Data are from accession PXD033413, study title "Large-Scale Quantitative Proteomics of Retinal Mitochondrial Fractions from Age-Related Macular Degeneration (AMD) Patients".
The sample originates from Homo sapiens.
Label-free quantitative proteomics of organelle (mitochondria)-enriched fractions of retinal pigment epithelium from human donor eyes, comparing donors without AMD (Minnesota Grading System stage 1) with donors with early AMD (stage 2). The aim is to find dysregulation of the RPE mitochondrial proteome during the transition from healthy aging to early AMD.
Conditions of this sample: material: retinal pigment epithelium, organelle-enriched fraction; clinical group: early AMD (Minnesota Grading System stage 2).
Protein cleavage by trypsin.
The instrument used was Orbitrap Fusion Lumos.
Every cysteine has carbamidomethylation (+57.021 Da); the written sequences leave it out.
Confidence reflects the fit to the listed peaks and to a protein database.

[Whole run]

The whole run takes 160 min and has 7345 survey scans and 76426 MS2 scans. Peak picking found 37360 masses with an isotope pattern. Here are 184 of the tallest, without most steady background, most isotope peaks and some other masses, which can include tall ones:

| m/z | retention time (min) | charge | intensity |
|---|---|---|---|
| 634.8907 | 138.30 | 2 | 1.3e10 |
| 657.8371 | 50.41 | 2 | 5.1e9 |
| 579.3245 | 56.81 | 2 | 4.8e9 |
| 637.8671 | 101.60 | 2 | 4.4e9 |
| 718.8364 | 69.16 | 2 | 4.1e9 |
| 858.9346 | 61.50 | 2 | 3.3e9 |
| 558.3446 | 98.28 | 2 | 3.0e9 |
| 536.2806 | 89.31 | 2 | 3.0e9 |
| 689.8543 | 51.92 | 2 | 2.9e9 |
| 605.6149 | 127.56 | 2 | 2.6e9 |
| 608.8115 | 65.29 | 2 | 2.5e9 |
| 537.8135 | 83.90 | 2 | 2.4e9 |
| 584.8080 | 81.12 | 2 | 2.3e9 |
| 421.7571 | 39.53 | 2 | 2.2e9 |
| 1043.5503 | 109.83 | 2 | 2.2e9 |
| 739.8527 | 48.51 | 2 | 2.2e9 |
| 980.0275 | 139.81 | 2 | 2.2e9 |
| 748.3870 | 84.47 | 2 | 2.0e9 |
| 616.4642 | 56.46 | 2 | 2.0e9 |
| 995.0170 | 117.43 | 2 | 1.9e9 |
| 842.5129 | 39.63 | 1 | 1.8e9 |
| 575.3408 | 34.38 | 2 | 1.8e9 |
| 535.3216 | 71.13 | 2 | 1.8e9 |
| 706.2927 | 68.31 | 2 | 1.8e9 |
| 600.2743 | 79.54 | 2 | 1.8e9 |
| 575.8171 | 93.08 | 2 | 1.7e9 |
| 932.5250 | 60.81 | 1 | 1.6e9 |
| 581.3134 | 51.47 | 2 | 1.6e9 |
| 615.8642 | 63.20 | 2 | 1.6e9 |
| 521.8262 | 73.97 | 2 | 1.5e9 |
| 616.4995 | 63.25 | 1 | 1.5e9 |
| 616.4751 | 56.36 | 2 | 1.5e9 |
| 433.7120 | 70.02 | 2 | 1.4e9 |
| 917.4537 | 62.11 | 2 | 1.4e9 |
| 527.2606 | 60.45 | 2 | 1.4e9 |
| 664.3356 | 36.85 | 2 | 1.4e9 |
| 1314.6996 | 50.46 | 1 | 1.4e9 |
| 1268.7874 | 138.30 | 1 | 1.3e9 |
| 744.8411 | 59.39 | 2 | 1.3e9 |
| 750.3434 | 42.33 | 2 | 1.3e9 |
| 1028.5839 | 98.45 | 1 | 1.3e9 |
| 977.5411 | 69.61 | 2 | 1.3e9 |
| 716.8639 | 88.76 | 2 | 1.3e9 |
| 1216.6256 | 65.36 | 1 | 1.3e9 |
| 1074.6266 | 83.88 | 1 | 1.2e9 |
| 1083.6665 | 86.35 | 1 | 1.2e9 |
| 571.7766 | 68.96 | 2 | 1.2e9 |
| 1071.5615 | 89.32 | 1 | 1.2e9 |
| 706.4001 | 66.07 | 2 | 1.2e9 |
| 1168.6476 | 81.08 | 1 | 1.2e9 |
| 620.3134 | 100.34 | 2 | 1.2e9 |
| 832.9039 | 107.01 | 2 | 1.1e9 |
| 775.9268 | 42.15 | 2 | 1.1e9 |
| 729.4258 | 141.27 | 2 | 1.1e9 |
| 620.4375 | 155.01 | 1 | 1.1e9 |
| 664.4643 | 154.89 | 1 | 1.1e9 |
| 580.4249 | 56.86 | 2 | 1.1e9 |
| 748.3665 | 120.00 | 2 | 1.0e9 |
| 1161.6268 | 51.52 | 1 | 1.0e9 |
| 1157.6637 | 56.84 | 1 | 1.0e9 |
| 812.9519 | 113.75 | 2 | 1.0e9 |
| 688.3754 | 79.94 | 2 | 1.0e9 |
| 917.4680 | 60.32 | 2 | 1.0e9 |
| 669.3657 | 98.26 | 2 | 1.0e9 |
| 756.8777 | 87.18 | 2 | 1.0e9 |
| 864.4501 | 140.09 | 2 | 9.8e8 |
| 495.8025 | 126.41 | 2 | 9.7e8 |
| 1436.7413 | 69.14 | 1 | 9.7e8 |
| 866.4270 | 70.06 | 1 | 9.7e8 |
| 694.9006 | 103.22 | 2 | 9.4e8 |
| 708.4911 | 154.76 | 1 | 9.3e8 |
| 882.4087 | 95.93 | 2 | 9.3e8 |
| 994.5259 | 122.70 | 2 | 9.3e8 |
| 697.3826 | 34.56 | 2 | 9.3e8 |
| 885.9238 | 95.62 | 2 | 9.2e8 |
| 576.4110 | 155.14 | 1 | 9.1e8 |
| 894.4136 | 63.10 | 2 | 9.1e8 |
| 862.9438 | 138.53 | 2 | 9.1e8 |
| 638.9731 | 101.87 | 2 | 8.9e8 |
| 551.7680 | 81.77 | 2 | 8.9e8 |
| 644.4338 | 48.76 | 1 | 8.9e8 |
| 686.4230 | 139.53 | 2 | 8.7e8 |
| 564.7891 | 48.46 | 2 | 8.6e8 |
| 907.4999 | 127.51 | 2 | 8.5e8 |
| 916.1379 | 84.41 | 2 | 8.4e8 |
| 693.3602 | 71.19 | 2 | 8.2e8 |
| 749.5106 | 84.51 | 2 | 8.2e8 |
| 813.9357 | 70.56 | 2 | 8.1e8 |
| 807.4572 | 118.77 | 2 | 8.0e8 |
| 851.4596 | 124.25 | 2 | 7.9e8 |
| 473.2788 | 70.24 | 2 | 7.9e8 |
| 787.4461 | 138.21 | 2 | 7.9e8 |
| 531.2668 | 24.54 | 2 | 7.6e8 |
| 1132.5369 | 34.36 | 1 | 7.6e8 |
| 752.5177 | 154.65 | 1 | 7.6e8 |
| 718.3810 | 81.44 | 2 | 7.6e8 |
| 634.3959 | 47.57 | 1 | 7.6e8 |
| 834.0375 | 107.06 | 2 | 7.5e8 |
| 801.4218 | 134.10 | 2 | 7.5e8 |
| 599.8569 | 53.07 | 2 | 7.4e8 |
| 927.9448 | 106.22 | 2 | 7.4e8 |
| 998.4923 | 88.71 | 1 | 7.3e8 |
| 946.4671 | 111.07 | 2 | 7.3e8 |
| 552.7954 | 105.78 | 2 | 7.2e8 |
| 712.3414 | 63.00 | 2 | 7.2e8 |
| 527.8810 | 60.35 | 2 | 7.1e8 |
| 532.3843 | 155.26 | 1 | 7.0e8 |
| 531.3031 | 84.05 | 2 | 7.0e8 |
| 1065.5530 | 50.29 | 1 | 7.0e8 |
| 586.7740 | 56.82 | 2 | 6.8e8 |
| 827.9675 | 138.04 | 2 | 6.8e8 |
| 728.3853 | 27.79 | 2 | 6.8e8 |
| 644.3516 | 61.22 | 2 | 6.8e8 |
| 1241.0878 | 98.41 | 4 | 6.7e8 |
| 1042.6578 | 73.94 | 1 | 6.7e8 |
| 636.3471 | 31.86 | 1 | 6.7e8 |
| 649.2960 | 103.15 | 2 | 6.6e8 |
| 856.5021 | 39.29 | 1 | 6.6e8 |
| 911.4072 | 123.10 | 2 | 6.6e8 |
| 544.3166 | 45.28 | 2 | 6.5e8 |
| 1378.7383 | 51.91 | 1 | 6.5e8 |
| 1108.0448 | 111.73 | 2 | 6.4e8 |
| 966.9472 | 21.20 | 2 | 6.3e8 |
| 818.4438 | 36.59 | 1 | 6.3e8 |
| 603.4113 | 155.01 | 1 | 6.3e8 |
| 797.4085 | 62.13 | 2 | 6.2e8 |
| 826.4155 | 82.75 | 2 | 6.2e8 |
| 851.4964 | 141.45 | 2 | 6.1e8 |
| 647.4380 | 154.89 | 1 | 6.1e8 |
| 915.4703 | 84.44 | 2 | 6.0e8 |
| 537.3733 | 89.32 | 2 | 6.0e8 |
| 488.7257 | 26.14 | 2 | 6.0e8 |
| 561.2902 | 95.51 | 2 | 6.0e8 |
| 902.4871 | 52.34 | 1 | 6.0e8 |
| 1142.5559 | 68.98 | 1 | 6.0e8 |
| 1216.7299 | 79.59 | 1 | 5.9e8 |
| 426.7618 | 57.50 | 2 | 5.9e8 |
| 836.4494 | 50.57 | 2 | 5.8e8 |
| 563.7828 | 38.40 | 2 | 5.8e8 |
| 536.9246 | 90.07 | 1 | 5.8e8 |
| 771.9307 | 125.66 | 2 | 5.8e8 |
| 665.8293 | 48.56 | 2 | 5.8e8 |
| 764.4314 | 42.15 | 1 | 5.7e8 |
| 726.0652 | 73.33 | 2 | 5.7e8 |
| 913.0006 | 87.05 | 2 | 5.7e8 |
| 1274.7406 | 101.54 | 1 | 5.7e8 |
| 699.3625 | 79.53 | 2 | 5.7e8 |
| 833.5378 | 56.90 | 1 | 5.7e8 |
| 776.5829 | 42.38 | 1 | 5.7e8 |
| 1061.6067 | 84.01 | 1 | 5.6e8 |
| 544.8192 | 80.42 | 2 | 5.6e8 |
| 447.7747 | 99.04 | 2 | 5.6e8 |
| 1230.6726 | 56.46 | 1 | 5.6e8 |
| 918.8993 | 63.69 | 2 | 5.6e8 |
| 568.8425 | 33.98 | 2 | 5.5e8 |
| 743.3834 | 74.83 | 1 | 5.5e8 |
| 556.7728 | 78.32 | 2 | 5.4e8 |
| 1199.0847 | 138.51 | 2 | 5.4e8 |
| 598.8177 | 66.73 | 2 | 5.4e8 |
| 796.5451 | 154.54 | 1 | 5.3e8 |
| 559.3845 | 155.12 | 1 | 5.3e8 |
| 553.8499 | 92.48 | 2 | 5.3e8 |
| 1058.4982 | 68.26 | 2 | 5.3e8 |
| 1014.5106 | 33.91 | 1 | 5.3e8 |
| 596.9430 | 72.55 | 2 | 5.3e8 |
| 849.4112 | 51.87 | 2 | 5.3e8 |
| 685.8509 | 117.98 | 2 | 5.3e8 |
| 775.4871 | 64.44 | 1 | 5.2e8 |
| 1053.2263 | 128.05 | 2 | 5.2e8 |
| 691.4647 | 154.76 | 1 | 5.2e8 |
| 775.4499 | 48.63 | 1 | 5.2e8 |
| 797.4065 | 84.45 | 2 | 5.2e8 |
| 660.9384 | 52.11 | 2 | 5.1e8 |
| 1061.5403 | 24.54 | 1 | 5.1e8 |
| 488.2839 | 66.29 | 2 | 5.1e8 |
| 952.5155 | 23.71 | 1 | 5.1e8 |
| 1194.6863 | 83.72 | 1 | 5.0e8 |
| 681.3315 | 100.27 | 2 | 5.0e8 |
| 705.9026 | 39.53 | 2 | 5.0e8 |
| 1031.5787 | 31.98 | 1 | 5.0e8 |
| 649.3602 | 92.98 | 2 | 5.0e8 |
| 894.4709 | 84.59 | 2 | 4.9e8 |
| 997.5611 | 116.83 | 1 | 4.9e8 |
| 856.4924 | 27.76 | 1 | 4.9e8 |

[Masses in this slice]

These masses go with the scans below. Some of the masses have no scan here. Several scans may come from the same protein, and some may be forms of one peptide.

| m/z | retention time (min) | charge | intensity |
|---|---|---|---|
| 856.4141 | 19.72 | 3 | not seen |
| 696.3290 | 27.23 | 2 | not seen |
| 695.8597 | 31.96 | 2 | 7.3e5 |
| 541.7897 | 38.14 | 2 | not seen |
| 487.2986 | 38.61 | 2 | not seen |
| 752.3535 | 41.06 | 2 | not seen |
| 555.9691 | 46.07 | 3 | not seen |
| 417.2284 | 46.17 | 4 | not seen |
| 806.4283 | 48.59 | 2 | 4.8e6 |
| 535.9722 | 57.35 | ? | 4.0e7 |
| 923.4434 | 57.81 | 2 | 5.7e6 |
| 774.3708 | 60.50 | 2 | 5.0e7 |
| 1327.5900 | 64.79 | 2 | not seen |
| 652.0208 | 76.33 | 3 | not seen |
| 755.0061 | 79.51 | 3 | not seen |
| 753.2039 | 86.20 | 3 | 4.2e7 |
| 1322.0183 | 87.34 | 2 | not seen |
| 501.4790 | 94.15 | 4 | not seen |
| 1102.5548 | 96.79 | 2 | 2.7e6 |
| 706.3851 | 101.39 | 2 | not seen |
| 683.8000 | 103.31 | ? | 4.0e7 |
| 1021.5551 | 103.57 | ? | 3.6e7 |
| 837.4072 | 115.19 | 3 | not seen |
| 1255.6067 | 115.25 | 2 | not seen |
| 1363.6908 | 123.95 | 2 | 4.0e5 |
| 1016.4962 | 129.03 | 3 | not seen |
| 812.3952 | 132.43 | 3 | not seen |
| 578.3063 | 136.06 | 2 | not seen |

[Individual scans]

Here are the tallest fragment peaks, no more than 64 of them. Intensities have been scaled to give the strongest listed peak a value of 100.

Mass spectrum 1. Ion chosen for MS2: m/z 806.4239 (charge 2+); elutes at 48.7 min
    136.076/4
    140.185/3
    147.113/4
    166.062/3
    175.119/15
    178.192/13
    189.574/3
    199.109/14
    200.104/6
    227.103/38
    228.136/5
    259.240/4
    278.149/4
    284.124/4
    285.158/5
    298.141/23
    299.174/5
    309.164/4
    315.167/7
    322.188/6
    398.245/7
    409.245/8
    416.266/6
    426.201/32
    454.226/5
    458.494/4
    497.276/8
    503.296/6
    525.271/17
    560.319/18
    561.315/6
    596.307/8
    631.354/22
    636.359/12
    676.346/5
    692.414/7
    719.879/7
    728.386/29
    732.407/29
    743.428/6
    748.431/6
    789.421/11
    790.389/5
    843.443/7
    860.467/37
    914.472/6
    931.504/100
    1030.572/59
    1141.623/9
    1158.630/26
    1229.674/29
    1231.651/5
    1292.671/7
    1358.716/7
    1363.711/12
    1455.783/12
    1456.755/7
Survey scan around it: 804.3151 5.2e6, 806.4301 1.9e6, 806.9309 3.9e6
Call: GVPEAQVAQTAGSGLAR (firm)
Source protein: Phospholipid-transporting ATPase ABCA7 (ABCA7, Q8IZY2)
Fragment assignments: 175.119: y1, 199.109: int. PE-CO, 200.104: int. AQ, 227.103: int. PE, 228.136: int. QV, 298.141: int. PEA, 299.174: int. AQV, 315.167: int. GSGL, 416.266: y4, 426.201: int. PEAQ, 503.296: y5, 525.271: int. PEAQV, 560.319: y6, 596.307: int. PEAQVA, 631.354: y7, 719.879: y15-NH3 2+, 728.386: y15 2+, 732.407: y8, 843.443: y9-NH3, 860.467: y9, 914.472: y10-NH3, 931.504: y10, 1030.572: y11, 1158.630: y12, 1229.674: y13, 1358.716: y14, 1455.783: y15

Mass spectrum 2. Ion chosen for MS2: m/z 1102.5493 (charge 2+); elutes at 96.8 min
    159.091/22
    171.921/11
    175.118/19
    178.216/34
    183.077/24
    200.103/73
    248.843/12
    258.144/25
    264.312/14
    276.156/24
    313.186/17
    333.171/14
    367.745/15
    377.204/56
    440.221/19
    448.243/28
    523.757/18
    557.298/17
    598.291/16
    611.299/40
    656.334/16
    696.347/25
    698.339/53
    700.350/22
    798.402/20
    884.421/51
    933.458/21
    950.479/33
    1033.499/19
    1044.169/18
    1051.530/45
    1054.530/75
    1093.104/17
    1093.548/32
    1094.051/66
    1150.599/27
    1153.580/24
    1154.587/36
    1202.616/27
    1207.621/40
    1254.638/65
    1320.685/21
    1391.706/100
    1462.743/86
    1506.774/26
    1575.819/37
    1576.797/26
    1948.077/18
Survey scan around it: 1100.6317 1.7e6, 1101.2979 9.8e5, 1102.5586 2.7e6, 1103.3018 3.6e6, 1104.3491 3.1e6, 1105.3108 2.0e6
Call: AQIDSNIAHTVGLWSYATEK (firm)
Source protein: Trafficking protein particle complex subunit 10 (TRAPPC10, P48553)
Fragment assignments: 159.091: immonium W, 183.077: b2-NH3, 200.103: b2, 258.144: y2-H2O, 276.156: y2, 313.186: b3, 377.204: y3, 448.243: y4, 611.299: y5, 696.347: y12 2+, 698.339: y6, 884.421: y7, 933.458: b9-NH3, 950.479: b9, 1033.499: b10-H2O, 1051.530: b10, 1054.530: y9, 1093.548: precursor-H2O 2+, 1094.051: precursor-NH3 2+, 1150.599: b11, 1153.580: y10, 1207.621: b12, 1254.638: y11, 1320.685: b13, 1391.706: y12, 1462.743: y13, 1506.774: b14, 1575.819: y14, 1576.797: b15-NH3

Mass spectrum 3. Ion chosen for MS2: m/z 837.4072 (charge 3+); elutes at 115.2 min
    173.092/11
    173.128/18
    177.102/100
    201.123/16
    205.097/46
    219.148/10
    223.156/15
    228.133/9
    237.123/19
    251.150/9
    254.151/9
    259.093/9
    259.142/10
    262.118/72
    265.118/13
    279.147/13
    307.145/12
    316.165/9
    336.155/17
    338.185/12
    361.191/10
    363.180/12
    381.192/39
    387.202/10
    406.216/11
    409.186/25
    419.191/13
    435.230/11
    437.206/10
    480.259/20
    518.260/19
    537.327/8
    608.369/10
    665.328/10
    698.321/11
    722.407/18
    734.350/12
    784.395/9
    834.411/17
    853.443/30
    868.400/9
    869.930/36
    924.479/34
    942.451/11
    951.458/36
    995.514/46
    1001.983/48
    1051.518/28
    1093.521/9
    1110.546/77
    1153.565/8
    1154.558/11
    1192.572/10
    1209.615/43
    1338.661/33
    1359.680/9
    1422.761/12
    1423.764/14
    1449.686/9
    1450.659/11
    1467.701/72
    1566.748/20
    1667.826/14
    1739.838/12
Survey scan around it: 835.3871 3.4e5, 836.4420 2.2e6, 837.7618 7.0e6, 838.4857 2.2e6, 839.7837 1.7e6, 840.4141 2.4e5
Call: GFGFVTYATVEEVDAAMNARPHK (firm)
Source protein: Heterogeneous nuclear ribonucleoprotein A1 (HNRNPA1, P09651) (or a close relative)
Fragment assignments: 173.092: int. AT, 173.128: int. VT-CO, 177.102: a2, 201.123: int. VT, 205.097: b2, 237.123: int. TY-CO, 259.093: int. EE, 262.118: b3, 265.118: int. TY, 336.155: int. TYA, 381.192: a4, 409.186: b4, 537.327: y4, 608.369: y5, 722.407: y6, 734.350: y13 2+, 834.411: y15 2+, 853.443: y7, 869.930: y16 2+, 924.479: y8, 942.451: y17-H2O 2+, 951.458: y17 2+, 995.514: y9, 1001.983: y18 2+, 1051.518: y19 2+, 1093.521: y10-NH3, 1110.546: y10, 1153.565: y21 2+, 1154.558: b11-H2O, 1192.572: y11-NH3, 1209.615: y11, 1338.661: y12, 1449.686: y13-H2O, 1450.659: y13-NH3, 1467.701: y13, 1566.748: y14, 1667.826: y15

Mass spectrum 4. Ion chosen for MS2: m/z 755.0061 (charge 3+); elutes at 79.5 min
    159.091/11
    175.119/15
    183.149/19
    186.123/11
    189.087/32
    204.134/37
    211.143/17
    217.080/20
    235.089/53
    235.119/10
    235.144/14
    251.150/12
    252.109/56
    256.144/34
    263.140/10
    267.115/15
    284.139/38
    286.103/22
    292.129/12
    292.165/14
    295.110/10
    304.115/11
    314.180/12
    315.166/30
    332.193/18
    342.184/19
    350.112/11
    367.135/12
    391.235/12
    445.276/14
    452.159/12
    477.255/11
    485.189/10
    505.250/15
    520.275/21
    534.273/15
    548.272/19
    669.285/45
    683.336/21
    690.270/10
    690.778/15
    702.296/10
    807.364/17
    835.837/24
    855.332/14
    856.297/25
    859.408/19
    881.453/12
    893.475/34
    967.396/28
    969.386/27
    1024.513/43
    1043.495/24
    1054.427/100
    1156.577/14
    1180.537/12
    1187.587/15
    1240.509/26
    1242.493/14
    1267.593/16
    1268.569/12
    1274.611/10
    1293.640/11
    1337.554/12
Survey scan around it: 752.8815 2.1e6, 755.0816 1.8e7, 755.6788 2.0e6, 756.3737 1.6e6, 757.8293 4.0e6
Call: not identified
Some peaks fit a peptide that may have been co-isolated: GLPWSCSADEVMR (2+), giving 175.119: y1, 534.273: y4, 807.364: y7, 967.396: y8, 1054.427: y9, 1240.509: y10, 1337.554: y11

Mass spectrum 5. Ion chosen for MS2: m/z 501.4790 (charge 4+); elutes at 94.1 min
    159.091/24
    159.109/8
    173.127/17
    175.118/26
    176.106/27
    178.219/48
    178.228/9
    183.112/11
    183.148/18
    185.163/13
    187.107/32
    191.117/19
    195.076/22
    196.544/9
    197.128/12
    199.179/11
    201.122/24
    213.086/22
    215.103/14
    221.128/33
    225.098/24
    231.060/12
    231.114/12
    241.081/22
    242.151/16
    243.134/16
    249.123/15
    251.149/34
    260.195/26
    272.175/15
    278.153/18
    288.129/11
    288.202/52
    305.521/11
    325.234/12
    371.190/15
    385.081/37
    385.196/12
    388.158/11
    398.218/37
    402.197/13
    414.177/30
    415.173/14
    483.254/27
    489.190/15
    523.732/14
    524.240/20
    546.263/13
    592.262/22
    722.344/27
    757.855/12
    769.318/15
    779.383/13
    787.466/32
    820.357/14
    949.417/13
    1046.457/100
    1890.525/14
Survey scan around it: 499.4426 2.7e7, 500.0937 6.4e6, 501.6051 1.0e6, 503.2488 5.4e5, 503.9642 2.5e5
Call: [Glu->pyro-Glu]-EEFTAFLHPEEFEHMK (fair)
Source protein: Reticulocalbin-1 (RCN1, Q15293), if the peptide is right
Fragment assignments: 213.086: a2, 231.114: y5 3+, 241.081: b2, 278.153: y2, 388.158: b3, 398.218: int. FLH, 414.177: int. FEH, 489.190: b4, 523.732: y8 2+, 592.262: y9 2+, 722.344: y11 2+, 757.855: y12 2+, 769.318: int. PEEFEH, 820.357: y6, 949.417: y7, 1046.457: y8

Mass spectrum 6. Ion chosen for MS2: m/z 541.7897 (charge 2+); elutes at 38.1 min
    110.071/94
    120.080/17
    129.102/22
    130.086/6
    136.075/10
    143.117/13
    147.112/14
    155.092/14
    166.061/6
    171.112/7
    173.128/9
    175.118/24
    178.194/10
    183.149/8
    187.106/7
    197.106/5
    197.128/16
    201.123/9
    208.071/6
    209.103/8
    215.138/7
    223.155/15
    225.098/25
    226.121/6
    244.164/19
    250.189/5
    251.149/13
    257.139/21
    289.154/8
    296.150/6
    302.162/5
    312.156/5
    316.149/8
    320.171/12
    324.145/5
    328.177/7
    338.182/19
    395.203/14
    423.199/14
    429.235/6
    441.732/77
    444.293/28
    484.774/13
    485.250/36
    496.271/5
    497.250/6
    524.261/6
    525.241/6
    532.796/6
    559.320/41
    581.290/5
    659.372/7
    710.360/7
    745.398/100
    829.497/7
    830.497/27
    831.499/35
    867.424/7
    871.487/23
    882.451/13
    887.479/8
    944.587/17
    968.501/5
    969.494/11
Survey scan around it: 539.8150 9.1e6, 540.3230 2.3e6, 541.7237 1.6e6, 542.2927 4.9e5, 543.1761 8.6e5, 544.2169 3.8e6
Call: ISHWDGVIR (firm)
Source protein: Tubulin-specific chaperone D (TBCD, Q9BTW9)
Fragment assignments: 110.071: immonium H, 173.128: a2, 175.118: y1, 201.123: b2, 225.098: int. SH, 296.150: int. HW-CO, 320.171: b3-H2O, 324.145: int. HW, 338.182: b3, 441.732: y7 2+, 444.293: y4, 485.250: y8 2+, 524.261: b4, 559.320: y5, 745.398: y6, 882.451: y7, 969.494: y8

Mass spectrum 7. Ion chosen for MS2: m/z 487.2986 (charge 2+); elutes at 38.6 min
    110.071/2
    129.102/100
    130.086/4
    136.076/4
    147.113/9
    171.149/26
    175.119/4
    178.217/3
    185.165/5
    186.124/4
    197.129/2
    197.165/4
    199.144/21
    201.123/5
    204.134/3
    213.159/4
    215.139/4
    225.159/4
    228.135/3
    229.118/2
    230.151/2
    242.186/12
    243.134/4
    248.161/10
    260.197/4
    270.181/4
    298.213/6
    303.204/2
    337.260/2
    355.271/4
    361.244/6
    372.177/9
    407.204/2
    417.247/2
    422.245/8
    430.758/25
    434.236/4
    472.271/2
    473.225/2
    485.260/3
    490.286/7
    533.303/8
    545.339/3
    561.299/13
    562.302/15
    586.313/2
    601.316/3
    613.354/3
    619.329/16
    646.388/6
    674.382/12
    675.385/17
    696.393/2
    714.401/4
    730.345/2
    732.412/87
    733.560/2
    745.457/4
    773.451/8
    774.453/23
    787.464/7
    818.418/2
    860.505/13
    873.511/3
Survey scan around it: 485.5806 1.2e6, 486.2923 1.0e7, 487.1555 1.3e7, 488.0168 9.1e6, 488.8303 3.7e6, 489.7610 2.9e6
Call: LKLEELTK (firm)
Source protein: Transmembrane protein 120A (TMEM120A, Q9BXJ8)
Fragment assignments: 129.102: y1-H2O, 130.086: y1-NH3, 147.113: y1, 225.159: b2-NH3, 230.151: y2-H2O, 242.186: b2, 248.161: y2, 337.260: b3-H2O, 355.271: b3, 361.244: y3, 372.177: int. LEE, 422.245: y7-NH3 2+, 430.758: y7 2+, 472.271: y4-H2O, 473.225: int. EELT, 485.260: int. LEEL, 490.286: y4, 601.316: y5-H2O, 613.354: b5, 619.329: y5, 714.401: y6-H2O, 732.412: y6, 860.505: y7

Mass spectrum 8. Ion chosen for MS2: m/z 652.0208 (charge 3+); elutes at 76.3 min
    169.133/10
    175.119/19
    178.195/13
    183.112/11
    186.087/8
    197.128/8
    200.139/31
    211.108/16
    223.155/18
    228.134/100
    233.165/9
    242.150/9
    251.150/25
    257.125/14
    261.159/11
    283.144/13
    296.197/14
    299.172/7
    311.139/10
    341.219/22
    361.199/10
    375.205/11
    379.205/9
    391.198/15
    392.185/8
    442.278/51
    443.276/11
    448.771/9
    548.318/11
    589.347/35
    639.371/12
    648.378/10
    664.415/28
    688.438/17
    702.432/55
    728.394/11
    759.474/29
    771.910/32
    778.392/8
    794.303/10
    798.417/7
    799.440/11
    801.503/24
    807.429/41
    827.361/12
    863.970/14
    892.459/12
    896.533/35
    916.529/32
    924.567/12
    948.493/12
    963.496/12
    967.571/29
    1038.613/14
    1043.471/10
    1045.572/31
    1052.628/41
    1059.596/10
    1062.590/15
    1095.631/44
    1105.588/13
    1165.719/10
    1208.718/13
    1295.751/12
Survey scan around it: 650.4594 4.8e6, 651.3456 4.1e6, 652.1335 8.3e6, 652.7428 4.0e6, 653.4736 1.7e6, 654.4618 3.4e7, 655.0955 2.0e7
Call: INIASCSLGAAHASVILTR (firm)
Source protein: Isobutyryl-CoA dehydrogenase, mitochondrial (ACAD8, Q9UKU7)
Fragment assignments: 175.119: y1, 200.139: a2, 211.108: b2-NH3, 228.134: b2, 242.150: int. LGA, 299.172: int. NIA, 341.219: b3, 448.771: y8 2+, 548.318: y11 2+, 639.371: y13-H2O 2+, 648.378: y13 2+, 688.438: y6, 728.394: y14 2+, 759.474: y7, 771.910: y15 2+, 798.417: y16-H2O 2+, 807.429: y16 2+, 863.970: y17 2+, 896.533: y8, 967.571: y9, 1038.613: y10, 1095.631: y11, 1208.718: y12, 1295.751: y13

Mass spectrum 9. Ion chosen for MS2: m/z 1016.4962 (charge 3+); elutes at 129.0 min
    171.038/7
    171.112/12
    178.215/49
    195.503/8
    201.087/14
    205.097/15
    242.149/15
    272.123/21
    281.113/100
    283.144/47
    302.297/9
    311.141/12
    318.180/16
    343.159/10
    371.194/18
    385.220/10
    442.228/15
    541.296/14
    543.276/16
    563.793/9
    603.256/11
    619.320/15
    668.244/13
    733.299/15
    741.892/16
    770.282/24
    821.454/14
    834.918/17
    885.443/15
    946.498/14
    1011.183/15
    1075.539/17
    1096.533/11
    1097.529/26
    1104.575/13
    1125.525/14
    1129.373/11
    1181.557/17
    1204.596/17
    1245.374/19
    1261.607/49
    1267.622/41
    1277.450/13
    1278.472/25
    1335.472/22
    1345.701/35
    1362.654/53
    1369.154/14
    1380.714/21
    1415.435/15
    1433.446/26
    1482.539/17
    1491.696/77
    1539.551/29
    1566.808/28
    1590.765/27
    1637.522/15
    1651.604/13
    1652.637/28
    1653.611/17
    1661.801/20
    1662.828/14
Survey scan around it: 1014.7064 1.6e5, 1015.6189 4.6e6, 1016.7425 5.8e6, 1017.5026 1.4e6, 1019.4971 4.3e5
Call: none found
Some peaks fit a peptide that may have been co-isolated: RVEPPELPADLQHWISYNEASSQLLR (3+), giving 385.220: b3, 821.454: b7, 1104.575: b10, 1267.622: y11, 1380.714: y12

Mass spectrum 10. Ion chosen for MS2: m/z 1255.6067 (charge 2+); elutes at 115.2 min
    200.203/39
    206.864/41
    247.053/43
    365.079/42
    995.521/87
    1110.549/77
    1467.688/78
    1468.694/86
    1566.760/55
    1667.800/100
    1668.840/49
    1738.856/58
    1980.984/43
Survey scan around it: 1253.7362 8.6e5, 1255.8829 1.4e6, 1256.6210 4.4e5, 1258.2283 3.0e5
The same neutral mass as scan 3, in a different charge state and at about the same time. Recurring here: that scan's y9, y10, y13, y14 and y15.
Call: GFGFVTYATVEEVDAAMNARPHK (good)
Source protein: Heterogeneous nuclear ribonucleoprotein A1 (HNRNPA1, P09651) (or a close relative)
Fragment assignments: 995.521: y9, 1110.549: y10, 1467.688: y13, 1468.694: y13 isotope, 1566.760: y14, 1667.800: y15, 1738.856: y16

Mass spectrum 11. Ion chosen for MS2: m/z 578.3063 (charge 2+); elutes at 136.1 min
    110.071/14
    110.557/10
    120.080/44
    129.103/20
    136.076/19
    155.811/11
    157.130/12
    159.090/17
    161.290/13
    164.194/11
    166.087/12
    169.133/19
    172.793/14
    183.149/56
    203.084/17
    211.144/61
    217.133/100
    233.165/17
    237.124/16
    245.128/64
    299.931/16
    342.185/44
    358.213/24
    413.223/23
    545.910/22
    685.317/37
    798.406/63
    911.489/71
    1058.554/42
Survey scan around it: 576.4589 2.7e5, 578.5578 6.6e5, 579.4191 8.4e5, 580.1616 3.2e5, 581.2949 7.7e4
Call: PFLLFDEFK (firm)
Source protein: Pirin (PIR, O00625)
Fragment assignments: 120.080: immonium F, 129.103: y1-H2O, 217.133: a2, 245.128: b2, 358.213: b3, 685.317: y5, 798.406: y6, 911.489: y7, 1058.554: y8

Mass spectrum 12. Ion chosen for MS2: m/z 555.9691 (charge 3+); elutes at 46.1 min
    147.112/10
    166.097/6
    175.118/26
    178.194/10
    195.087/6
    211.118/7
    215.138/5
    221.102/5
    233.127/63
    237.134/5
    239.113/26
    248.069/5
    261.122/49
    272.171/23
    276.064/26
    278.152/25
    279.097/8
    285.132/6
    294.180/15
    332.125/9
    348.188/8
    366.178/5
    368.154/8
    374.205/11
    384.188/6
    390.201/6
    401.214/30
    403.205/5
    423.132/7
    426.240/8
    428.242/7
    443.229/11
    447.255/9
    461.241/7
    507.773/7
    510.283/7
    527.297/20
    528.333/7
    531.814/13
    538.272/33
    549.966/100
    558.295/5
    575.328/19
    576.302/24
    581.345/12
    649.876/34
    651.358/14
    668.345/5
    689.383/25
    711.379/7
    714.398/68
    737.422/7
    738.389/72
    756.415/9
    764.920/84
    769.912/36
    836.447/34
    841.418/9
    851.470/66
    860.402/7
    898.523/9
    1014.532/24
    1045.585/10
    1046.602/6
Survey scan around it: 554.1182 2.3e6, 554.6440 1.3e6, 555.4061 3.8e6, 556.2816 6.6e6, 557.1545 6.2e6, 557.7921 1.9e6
Call: HTEHVFALRPVGFR (firm)
Source protein: Integrin beta-5 (ITGB5, P18084)
Fragment assignments: 175.118: y1, 211.118: a2, 221.102: b2-H2O, 239.113: b2, 366.178: int. EHV, 368.154: b3, 510.283: y13 3+, 531.814: y9 2+, 549.966: precursor-H2O 3+, 558.295: y5-NH3, 575.328: y5, 581.345: y10 2+, 649.876: y11 2+, 714.398: y12 2+, 756.415: y13-NH3 2+, 764.920: y13 2+, 898.523: y8-NH3, 1045.585: y9-NH3

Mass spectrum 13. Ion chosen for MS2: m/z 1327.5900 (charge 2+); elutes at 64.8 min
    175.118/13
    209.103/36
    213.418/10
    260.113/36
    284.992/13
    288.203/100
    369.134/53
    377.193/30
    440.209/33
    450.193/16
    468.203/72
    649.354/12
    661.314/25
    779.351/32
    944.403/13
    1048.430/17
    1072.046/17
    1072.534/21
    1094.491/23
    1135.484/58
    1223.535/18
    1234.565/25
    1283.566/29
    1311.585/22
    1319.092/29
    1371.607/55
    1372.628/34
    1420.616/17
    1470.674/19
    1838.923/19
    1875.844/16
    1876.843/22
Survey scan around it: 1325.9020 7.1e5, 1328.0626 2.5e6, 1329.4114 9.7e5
Call: HACVPVDFEEVHVSSNADEEDIR (firm)
Source protein: Isocitrate dehydrogenase [NAD] subunit gamma, mitochondrial (IDH3G, P51553)
Fragment assignments: 175.118: y1, 209.103: b2, 288.203: y2, 369.134: b3, 440.209: a4, 450.193: b4-H2O, 468.203: b4, 661.314: y5, 779.351: b7, 944.403: y8-NH3, 1135.484: y10, 1223.535: y21 2+, 1234.565: y11, 1283.566: b11, 1319.092: precursor-NH3 2+, 1371.607: y12, 1420.616: b12, 1470.674: y13, 1875.844: y16, 1876.843: y16 isotope

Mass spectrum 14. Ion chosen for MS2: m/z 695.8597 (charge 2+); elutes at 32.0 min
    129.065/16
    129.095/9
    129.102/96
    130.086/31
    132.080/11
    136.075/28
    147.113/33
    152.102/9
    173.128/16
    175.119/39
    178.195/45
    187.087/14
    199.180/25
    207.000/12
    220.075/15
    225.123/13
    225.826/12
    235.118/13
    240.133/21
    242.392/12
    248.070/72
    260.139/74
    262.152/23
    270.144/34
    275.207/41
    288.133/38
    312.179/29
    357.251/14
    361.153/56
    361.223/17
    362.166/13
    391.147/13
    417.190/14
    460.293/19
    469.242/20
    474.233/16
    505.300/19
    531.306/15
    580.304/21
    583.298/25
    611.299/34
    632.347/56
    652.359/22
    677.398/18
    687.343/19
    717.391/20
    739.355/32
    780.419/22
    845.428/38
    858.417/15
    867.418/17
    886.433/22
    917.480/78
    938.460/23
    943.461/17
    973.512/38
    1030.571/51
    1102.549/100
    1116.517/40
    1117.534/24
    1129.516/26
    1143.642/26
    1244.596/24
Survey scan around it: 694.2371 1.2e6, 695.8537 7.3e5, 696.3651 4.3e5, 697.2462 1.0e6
Call: SCLLHQFTEKK (firm)
Source protein: Ras-related protein Rab-14 (RAB14, P61106)
Fragment assignments: 129.102: y1-H2O, 130.086: y1-NH3, 147.113: y1, 220.075: a2, 248.070: b2, 275.207: y2, 361.153: b3, 474.233: b4, 505.300: y4, 583.298: a5, 611.299: b5, 652.359: y5, 687.343: precursor-NH3 2+, 739.355: b6, 780.419: y6, 886.433: b7, 917.480: y7, 1030.571: y8, 1116.517: b9, 1143.642: y9, 1244.596: b10

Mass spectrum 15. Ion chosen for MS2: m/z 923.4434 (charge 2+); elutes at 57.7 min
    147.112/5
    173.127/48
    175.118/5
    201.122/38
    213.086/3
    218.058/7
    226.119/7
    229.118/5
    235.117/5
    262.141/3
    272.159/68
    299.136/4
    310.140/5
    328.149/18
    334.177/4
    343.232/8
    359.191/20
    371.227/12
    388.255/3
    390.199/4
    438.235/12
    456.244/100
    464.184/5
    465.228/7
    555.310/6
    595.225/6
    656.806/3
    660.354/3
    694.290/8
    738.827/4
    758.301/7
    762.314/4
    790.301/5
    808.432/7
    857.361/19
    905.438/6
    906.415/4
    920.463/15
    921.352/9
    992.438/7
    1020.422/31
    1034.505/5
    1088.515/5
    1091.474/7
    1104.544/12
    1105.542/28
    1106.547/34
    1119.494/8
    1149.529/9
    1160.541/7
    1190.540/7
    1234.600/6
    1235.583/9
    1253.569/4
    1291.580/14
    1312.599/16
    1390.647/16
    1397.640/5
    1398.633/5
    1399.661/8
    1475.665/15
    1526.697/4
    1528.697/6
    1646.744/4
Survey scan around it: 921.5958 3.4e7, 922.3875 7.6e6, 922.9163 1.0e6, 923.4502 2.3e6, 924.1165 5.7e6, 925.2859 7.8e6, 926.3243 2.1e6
Call: SIAVYYDNPHMVPPDK (firm)
Source protein: Testis-expressed protein 264 (TEX264, Q9Y6I9)
Fragment assignments: 147.112: y1, 173.127: a2, 201.122: b2, 213.086: int. PD, 235.117: int. PH, 262.141: y2, 272.159: b3, 310.140: int. PPD, 334.177: int. AVY, 343.232: a4, 359.191: y3, 371.227: b4, 438.235: y4-H2O, 456.244: y4, 464.184: int. DNPH, 465.228: int. PHMV, 555.310: y5, 656.806: y11 2+, 920.463: y8, 1034.505: y9, 1149.529: y10, 1160.541: b10, 1291.580: b11, 1312.599: y11, 1390.647: b12, 1475.665: y12

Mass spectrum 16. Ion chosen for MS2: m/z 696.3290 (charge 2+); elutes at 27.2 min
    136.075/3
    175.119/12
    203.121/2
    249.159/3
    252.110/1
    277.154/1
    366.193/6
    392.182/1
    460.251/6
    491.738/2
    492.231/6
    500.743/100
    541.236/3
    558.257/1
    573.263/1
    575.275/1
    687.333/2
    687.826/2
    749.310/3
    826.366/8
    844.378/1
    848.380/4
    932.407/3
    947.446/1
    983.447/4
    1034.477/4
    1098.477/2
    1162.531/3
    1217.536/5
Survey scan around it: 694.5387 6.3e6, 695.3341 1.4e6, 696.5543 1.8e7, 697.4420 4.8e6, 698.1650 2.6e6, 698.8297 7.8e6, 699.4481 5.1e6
Call: YLDPGDRDVADR (firm)
Source protein: Rod outer segment membrane protein 1 (ROM1, Q03395)
Fragment assignments: 136.075: immonium Y, 175.119: y1, 249.159: a2, 277.154: b2, 366.193: y6 2+, 392.182: b3, 460.251: y4, 491.738: y9-H2O 2+, 492.231: y9-NH3 2+, 500.743: y9 2+, 541.236: int. PGDRD, 558.257: y10 2+, 575.275: y5, 932.407: b8, 983.447: y9-NH3, 1098.477: y10-NH3, 1217.536: b11

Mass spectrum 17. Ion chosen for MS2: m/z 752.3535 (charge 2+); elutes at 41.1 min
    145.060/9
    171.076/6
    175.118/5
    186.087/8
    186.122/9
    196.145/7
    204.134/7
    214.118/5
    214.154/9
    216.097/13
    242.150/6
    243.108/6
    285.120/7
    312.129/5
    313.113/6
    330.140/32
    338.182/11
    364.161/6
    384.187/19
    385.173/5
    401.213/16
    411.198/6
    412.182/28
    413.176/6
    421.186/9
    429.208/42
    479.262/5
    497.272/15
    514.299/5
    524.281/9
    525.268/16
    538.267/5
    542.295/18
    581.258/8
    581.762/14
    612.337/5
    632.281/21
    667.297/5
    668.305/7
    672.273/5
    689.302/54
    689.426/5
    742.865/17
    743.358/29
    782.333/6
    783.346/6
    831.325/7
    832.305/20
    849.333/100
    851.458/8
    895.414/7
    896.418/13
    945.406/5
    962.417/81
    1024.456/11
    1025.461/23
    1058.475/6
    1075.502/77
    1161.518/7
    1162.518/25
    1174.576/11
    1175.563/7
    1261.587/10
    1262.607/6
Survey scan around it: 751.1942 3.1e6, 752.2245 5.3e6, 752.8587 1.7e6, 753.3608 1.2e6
Call: SGANVLICGPNGCGK (firm)
Source protein: ATP-binding cassette sub-family D member 3 (ABCD3, P28288)
Fragment assignments: 145.060: b2, 186.087: int. AN, 186.122: y2-H2O, 204.134: y2, 214.118: int. NV, 216.097: b3, 243.108: int. GAN, 312.129: b4-H2O, 313.113: b4-NH3, 330.140: b4, 364.161: y3, 401.213: a5, 411.198: b5-H2O, 412.182: b5-NH3, 421.186: y4, 429.208: b5, 514.299: a6, 524.281: b6-H2O, 525.268: b6-NH3, 542.295: b6, 632.281: y6, 672.273: y7-NH3, 689.302: y7, 832.305: y8-NH3, 849.333: y8, 962.417: y9, 1058.475: y10-NH3, 1075.502: y10, 1174.576: y11
Further peaks fit a co-eluting peptide: QLVHELDEAEYR (2+), giving 175.118: y1, 242.150: b2, 338.182: y2, 782.333: y6, 895.414: y7, 1024.456: y8, 1161.518: y9

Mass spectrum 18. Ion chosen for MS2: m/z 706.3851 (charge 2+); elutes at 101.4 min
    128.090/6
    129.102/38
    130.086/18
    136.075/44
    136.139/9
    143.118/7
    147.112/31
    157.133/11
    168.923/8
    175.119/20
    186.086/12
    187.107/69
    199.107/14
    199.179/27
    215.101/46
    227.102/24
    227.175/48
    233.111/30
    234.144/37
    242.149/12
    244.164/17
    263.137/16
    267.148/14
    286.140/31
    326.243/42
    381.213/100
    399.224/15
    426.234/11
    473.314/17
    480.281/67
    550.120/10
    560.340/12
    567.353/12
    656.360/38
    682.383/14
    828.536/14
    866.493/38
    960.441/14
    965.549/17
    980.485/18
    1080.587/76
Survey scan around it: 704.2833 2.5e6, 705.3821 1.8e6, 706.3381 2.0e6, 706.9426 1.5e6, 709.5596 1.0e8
Call: DVAIKEPLVDVVD (firm)
Source protein: Protein arginine N-methyltransferase 1 (PRMT1, Q99873)
Fragment assignments: 187.107: a2, 199.107: int. EP-CO, 215.101: b2, 227.102: int. EP, 233.111: y2, 286.140: b3, 381.213: b4-H2O, 399.224: b4, 656.360: b6, 866.493: b8, 965.549: b9, 1080.587: b10

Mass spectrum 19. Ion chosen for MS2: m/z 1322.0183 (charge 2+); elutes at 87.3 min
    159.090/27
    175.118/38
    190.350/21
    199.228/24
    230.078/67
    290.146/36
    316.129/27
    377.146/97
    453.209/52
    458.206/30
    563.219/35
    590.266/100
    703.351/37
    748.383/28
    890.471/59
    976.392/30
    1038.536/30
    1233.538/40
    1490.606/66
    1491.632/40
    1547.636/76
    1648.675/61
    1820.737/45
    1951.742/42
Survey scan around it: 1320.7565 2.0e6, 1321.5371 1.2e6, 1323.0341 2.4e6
Call: DNFWEMGDTGPCGPCSEIHYDR (firm)
Source protein: Alanine--tRNA ligase, cytoplasmic (AARS1, P49588)
Fragment assignments: 159.090: immonium W, 175.118: y1, 230.078: b2, 290.146: y2, 316.129: int. WE, 377.146: b3, 453.209: y3, 563.219: b4, 590.266: y4, 703.351: y5, 976.392: y17 2+, 1233.538: y10, 1490.606: y12, 1547.636: y13, 1648.675: y14, 1820.737: y16, 1951.742: y17

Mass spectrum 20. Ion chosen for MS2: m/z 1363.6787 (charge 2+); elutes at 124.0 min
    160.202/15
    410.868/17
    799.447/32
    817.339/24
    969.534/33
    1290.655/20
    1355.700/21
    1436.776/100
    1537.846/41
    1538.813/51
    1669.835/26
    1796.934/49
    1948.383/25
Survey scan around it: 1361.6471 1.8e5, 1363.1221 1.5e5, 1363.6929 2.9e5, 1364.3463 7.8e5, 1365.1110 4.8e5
Call: GSGSAGWDVIQMTPQEIAVNLRPGDK (good)
Source protein: Integrin beta-5 (ITGB5, P18084)
Fragment assignments: 799.447: y7, 817.339: b9, 969.534: y9, 1290.655: b25 2+, 1436.776: y13, 1537.846: y14, 1796.934: y16

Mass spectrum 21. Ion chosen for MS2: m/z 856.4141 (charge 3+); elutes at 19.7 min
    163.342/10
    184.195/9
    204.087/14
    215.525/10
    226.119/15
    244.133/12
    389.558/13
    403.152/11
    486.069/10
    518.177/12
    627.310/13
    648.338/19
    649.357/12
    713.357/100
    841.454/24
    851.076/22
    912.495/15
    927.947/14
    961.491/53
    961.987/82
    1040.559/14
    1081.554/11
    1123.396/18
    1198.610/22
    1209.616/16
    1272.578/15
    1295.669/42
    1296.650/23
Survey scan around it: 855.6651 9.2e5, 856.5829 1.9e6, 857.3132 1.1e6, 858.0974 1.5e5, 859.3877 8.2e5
Call: SEGEDKPQSEGKPASQAKPESQPR (good)
Source protein: Transcription elongation factor A protein-like 5 (TCEAL5, Q5H9L2)
Fragment assignments: 226.119: int. PQ, 244.133: y4 2+, 403.152: b4, 518.177: b5, 627.310: int. PQSEGK, 648.338: y12 2+, 713.357: y6, 841.454: y7, 912.495: y8, 927.947: b18 2+, 961.491: y18 2+, 961.987: y18 2+ isotope, 1040.559: y9, 1198.610: y11, 1272.578: b12, 1295.669: y12

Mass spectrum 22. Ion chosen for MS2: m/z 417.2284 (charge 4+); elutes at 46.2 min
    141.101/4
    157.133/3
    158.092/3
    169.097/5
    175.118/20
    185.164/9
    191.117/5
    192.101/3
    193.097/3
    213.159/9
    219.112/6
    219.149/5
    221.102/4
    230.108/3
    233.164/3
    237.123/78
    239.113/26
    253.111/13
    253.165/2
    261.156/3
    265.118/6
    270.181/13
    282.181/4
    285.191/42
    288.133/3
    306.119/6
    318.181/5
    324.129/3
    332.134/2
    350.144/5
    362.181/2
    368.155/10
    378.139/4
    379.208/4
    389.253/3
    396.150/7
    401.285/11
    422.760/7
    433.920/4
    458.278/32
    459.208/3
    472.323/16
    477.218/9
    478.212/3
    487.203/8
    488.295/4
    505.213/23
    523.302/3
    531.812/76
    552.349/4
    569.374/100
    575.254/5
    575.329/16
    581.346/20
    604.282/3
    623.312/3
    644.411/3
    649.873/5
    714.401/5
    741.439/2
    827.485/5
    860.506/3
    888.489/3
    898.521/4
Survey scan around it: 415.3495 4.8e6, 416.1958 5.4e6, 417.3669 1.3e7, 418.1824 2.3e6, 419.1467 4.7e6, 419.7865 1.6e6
Same neutral mass as scan 12, in a different charge state and at about the same time. Shared peaks include that scan's b2, b3, y1, y5, y9 2+, y10 2+, y11 2+ and y12 2+.
Call: HTEHVFALRPVGFR (firm)
Source protein: Integrin beta-5 (ITGB5, P18084)
Fragment assignments: 158.092: y1-NH3, 175.118: y1, 191.117: int. FA-CO, 219.112: int. FA, 221.102: b2-H2O, 239.113: b2, 253.111: b4 2+, 318.181: int. VFA, 350.144: b3-H2O, 362.181: y3-NH3, 368.155: b3, 379.208: y3, 422.760: y7 2+, 458.278: y8 2+, 477.218: a4, 487.203: b4-H2O, 488.295: int. FALR, 505.213: b4, 523.302: y9-NH3 2+, 531.812: y9 2+, 575.329: y5, 581.346: y10 2+, 604.282: b5, 649.873: y11 2+, 714.401: y12 2+, 827.485: y7-NH3, 898.521: y8-NH3

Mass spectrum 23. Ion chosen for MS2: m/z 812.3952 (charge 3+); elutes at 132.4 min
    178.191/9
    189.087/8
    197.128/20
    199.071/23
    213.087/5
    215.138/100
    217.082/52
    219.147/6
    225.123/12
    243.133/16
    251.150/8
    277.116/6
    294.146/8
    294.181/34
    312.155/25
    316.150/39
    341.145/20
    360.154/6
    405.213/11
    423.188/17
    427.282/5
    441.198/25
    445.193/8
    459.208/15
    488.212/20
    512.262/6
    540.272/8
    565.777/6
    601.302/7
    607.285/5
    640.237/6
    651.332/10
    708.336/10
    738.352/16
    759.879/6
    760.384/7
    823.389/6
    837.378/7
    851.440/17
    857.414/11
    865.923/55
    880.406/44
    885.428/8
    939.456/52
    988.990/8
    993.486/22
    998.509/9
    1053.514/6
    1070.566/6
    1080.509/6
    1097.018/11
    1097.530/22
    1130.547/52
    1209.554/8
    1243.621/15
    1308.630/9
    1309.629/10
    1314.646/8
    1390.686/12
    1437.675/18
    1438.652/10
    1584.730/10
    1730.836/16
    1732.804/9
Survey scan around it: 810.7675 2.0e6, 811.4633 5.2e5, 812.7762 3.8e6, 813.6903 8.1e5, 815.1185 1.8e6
Call: EISEVFPDQFIHLGGDEVEFK (firm)
Source protein: Beta-hexosaminidase subunit beta (HEXB, P07686)
Fragment assignments: 189.087: int. SE-CO, 199.071: int. SE-H2O, 213.087: int. PD, 215.138: a2, 217.082: int. SE, 225.123: b2-H2O, 243.133: b2, 251.150: int. IH, 277.116: int. EF, 294.181: y2, 312.155: b3-H2O, 316.150: int. SEV, 341.145: int. PDQ, 360.154: int. FPD, 405.213: y3-H2O, 441.198: b4-H2O, 459.208: b4, 488.212: int. FPDQ, 565.777: y10 2+, 601.302: int. PDQFI, 651.332: y5, 738.352: int. PDQFIH, 759.879: y13 2+, 760.384: y13 2+ isotope, 823.389: y7, 857.414: y15-NH3 2+, 865.923: y15 2+, 880.406: y8, 939.456: y16 2+, 988.990: y17 2+, 993.486: y9, 1053.514: y18 2+, 1097.018: y19 2+, 1130.547: y10, 1243.621: y11, 1390.686: y12, 1730.836: y15

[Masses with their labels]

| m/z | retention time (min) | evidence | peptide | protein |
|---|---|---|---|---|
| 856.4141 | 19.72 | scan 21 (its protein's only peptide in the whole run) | SEGEDKPQSEGKPASQAKPESQPR | TCEAL5 (rests on one peptide) |
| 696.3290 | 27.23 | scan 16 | YLDPGDRDVADR | ROM1 |
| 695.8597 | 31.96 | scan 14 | SCLLHQFTEKK | RAB14 |
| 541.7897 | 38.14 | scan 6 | ISHWDGVIR | TBCD |
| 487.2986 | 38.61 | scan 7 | LKLEELTK | TMEM120A |
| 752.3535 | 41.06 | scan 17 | SGANVLICGPNGCGK | ABCD3 |
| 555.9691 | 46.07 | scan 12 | HTEHVFALRPVGFR | ITGB5 |
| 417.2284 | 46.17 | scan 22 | HTEHVFALRPVGFR | ITGB5 |
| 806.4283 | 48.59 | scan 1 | GVPEAQVAQTAGSGLAR | ABCA7 |
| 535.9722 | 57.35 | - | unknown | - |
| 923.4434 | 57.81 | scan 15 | SIAVYYDNPHMVPPDK | TEX264 |
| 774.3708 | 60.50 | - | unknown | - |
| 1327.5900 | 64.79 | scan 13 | HACVPVDFEEVHVSSNADEEDIR | IDH3G |
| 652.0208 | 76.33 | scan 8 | INIASCSLGAAHASVILTR | ACAD8 |
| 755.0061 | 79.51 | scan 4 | unknown | - |
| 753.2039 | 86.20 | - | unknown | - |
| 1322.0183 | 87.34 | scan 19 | DNFWEMGDTGPCGPCSEIHYDR | AARS1 |
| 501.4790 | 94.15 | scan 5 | [Glu->pyro-Glu]-EEFTAFLHPEEFEHMK (uncertain) | RCN1, if the peptide is right |
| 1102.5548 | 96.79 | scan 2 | AQIDSNIAHTVGLWSYATEK | TRAPPC10 |
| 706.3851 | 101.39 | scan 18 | DVAIKEPLVDVVD | PRMT1 |
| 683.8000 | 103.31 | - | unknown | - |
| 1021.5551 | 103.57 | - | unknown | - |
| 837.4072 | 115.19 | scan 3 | GFGFVTYATVEEVDAAMNARPHK | HNRNPA1 (or a close relative) |
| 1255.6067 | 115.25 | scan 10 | GFGFVTYATVEEVDAAMNARPHK | HNRNPA1 (or a close relative) |
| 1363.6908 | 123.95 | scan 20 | GSGSAGWDVIQMTPQEIAVNLRPGDK | ITGB5 |
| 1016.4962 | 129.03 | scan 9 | unknown | - |
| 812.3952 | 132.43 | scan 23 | EISEVFPDQFIHLGGDEVEFK | HEXB |
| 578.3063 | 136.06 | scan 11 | PFLLFDEFK | PIR |

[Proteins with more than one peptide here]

- Scans 12, 20 and 22: 2 peptides of Integrin beta-5 (ITGB5, P18084). These scans cover residues 98-123 and 437-450 of its 799 residues.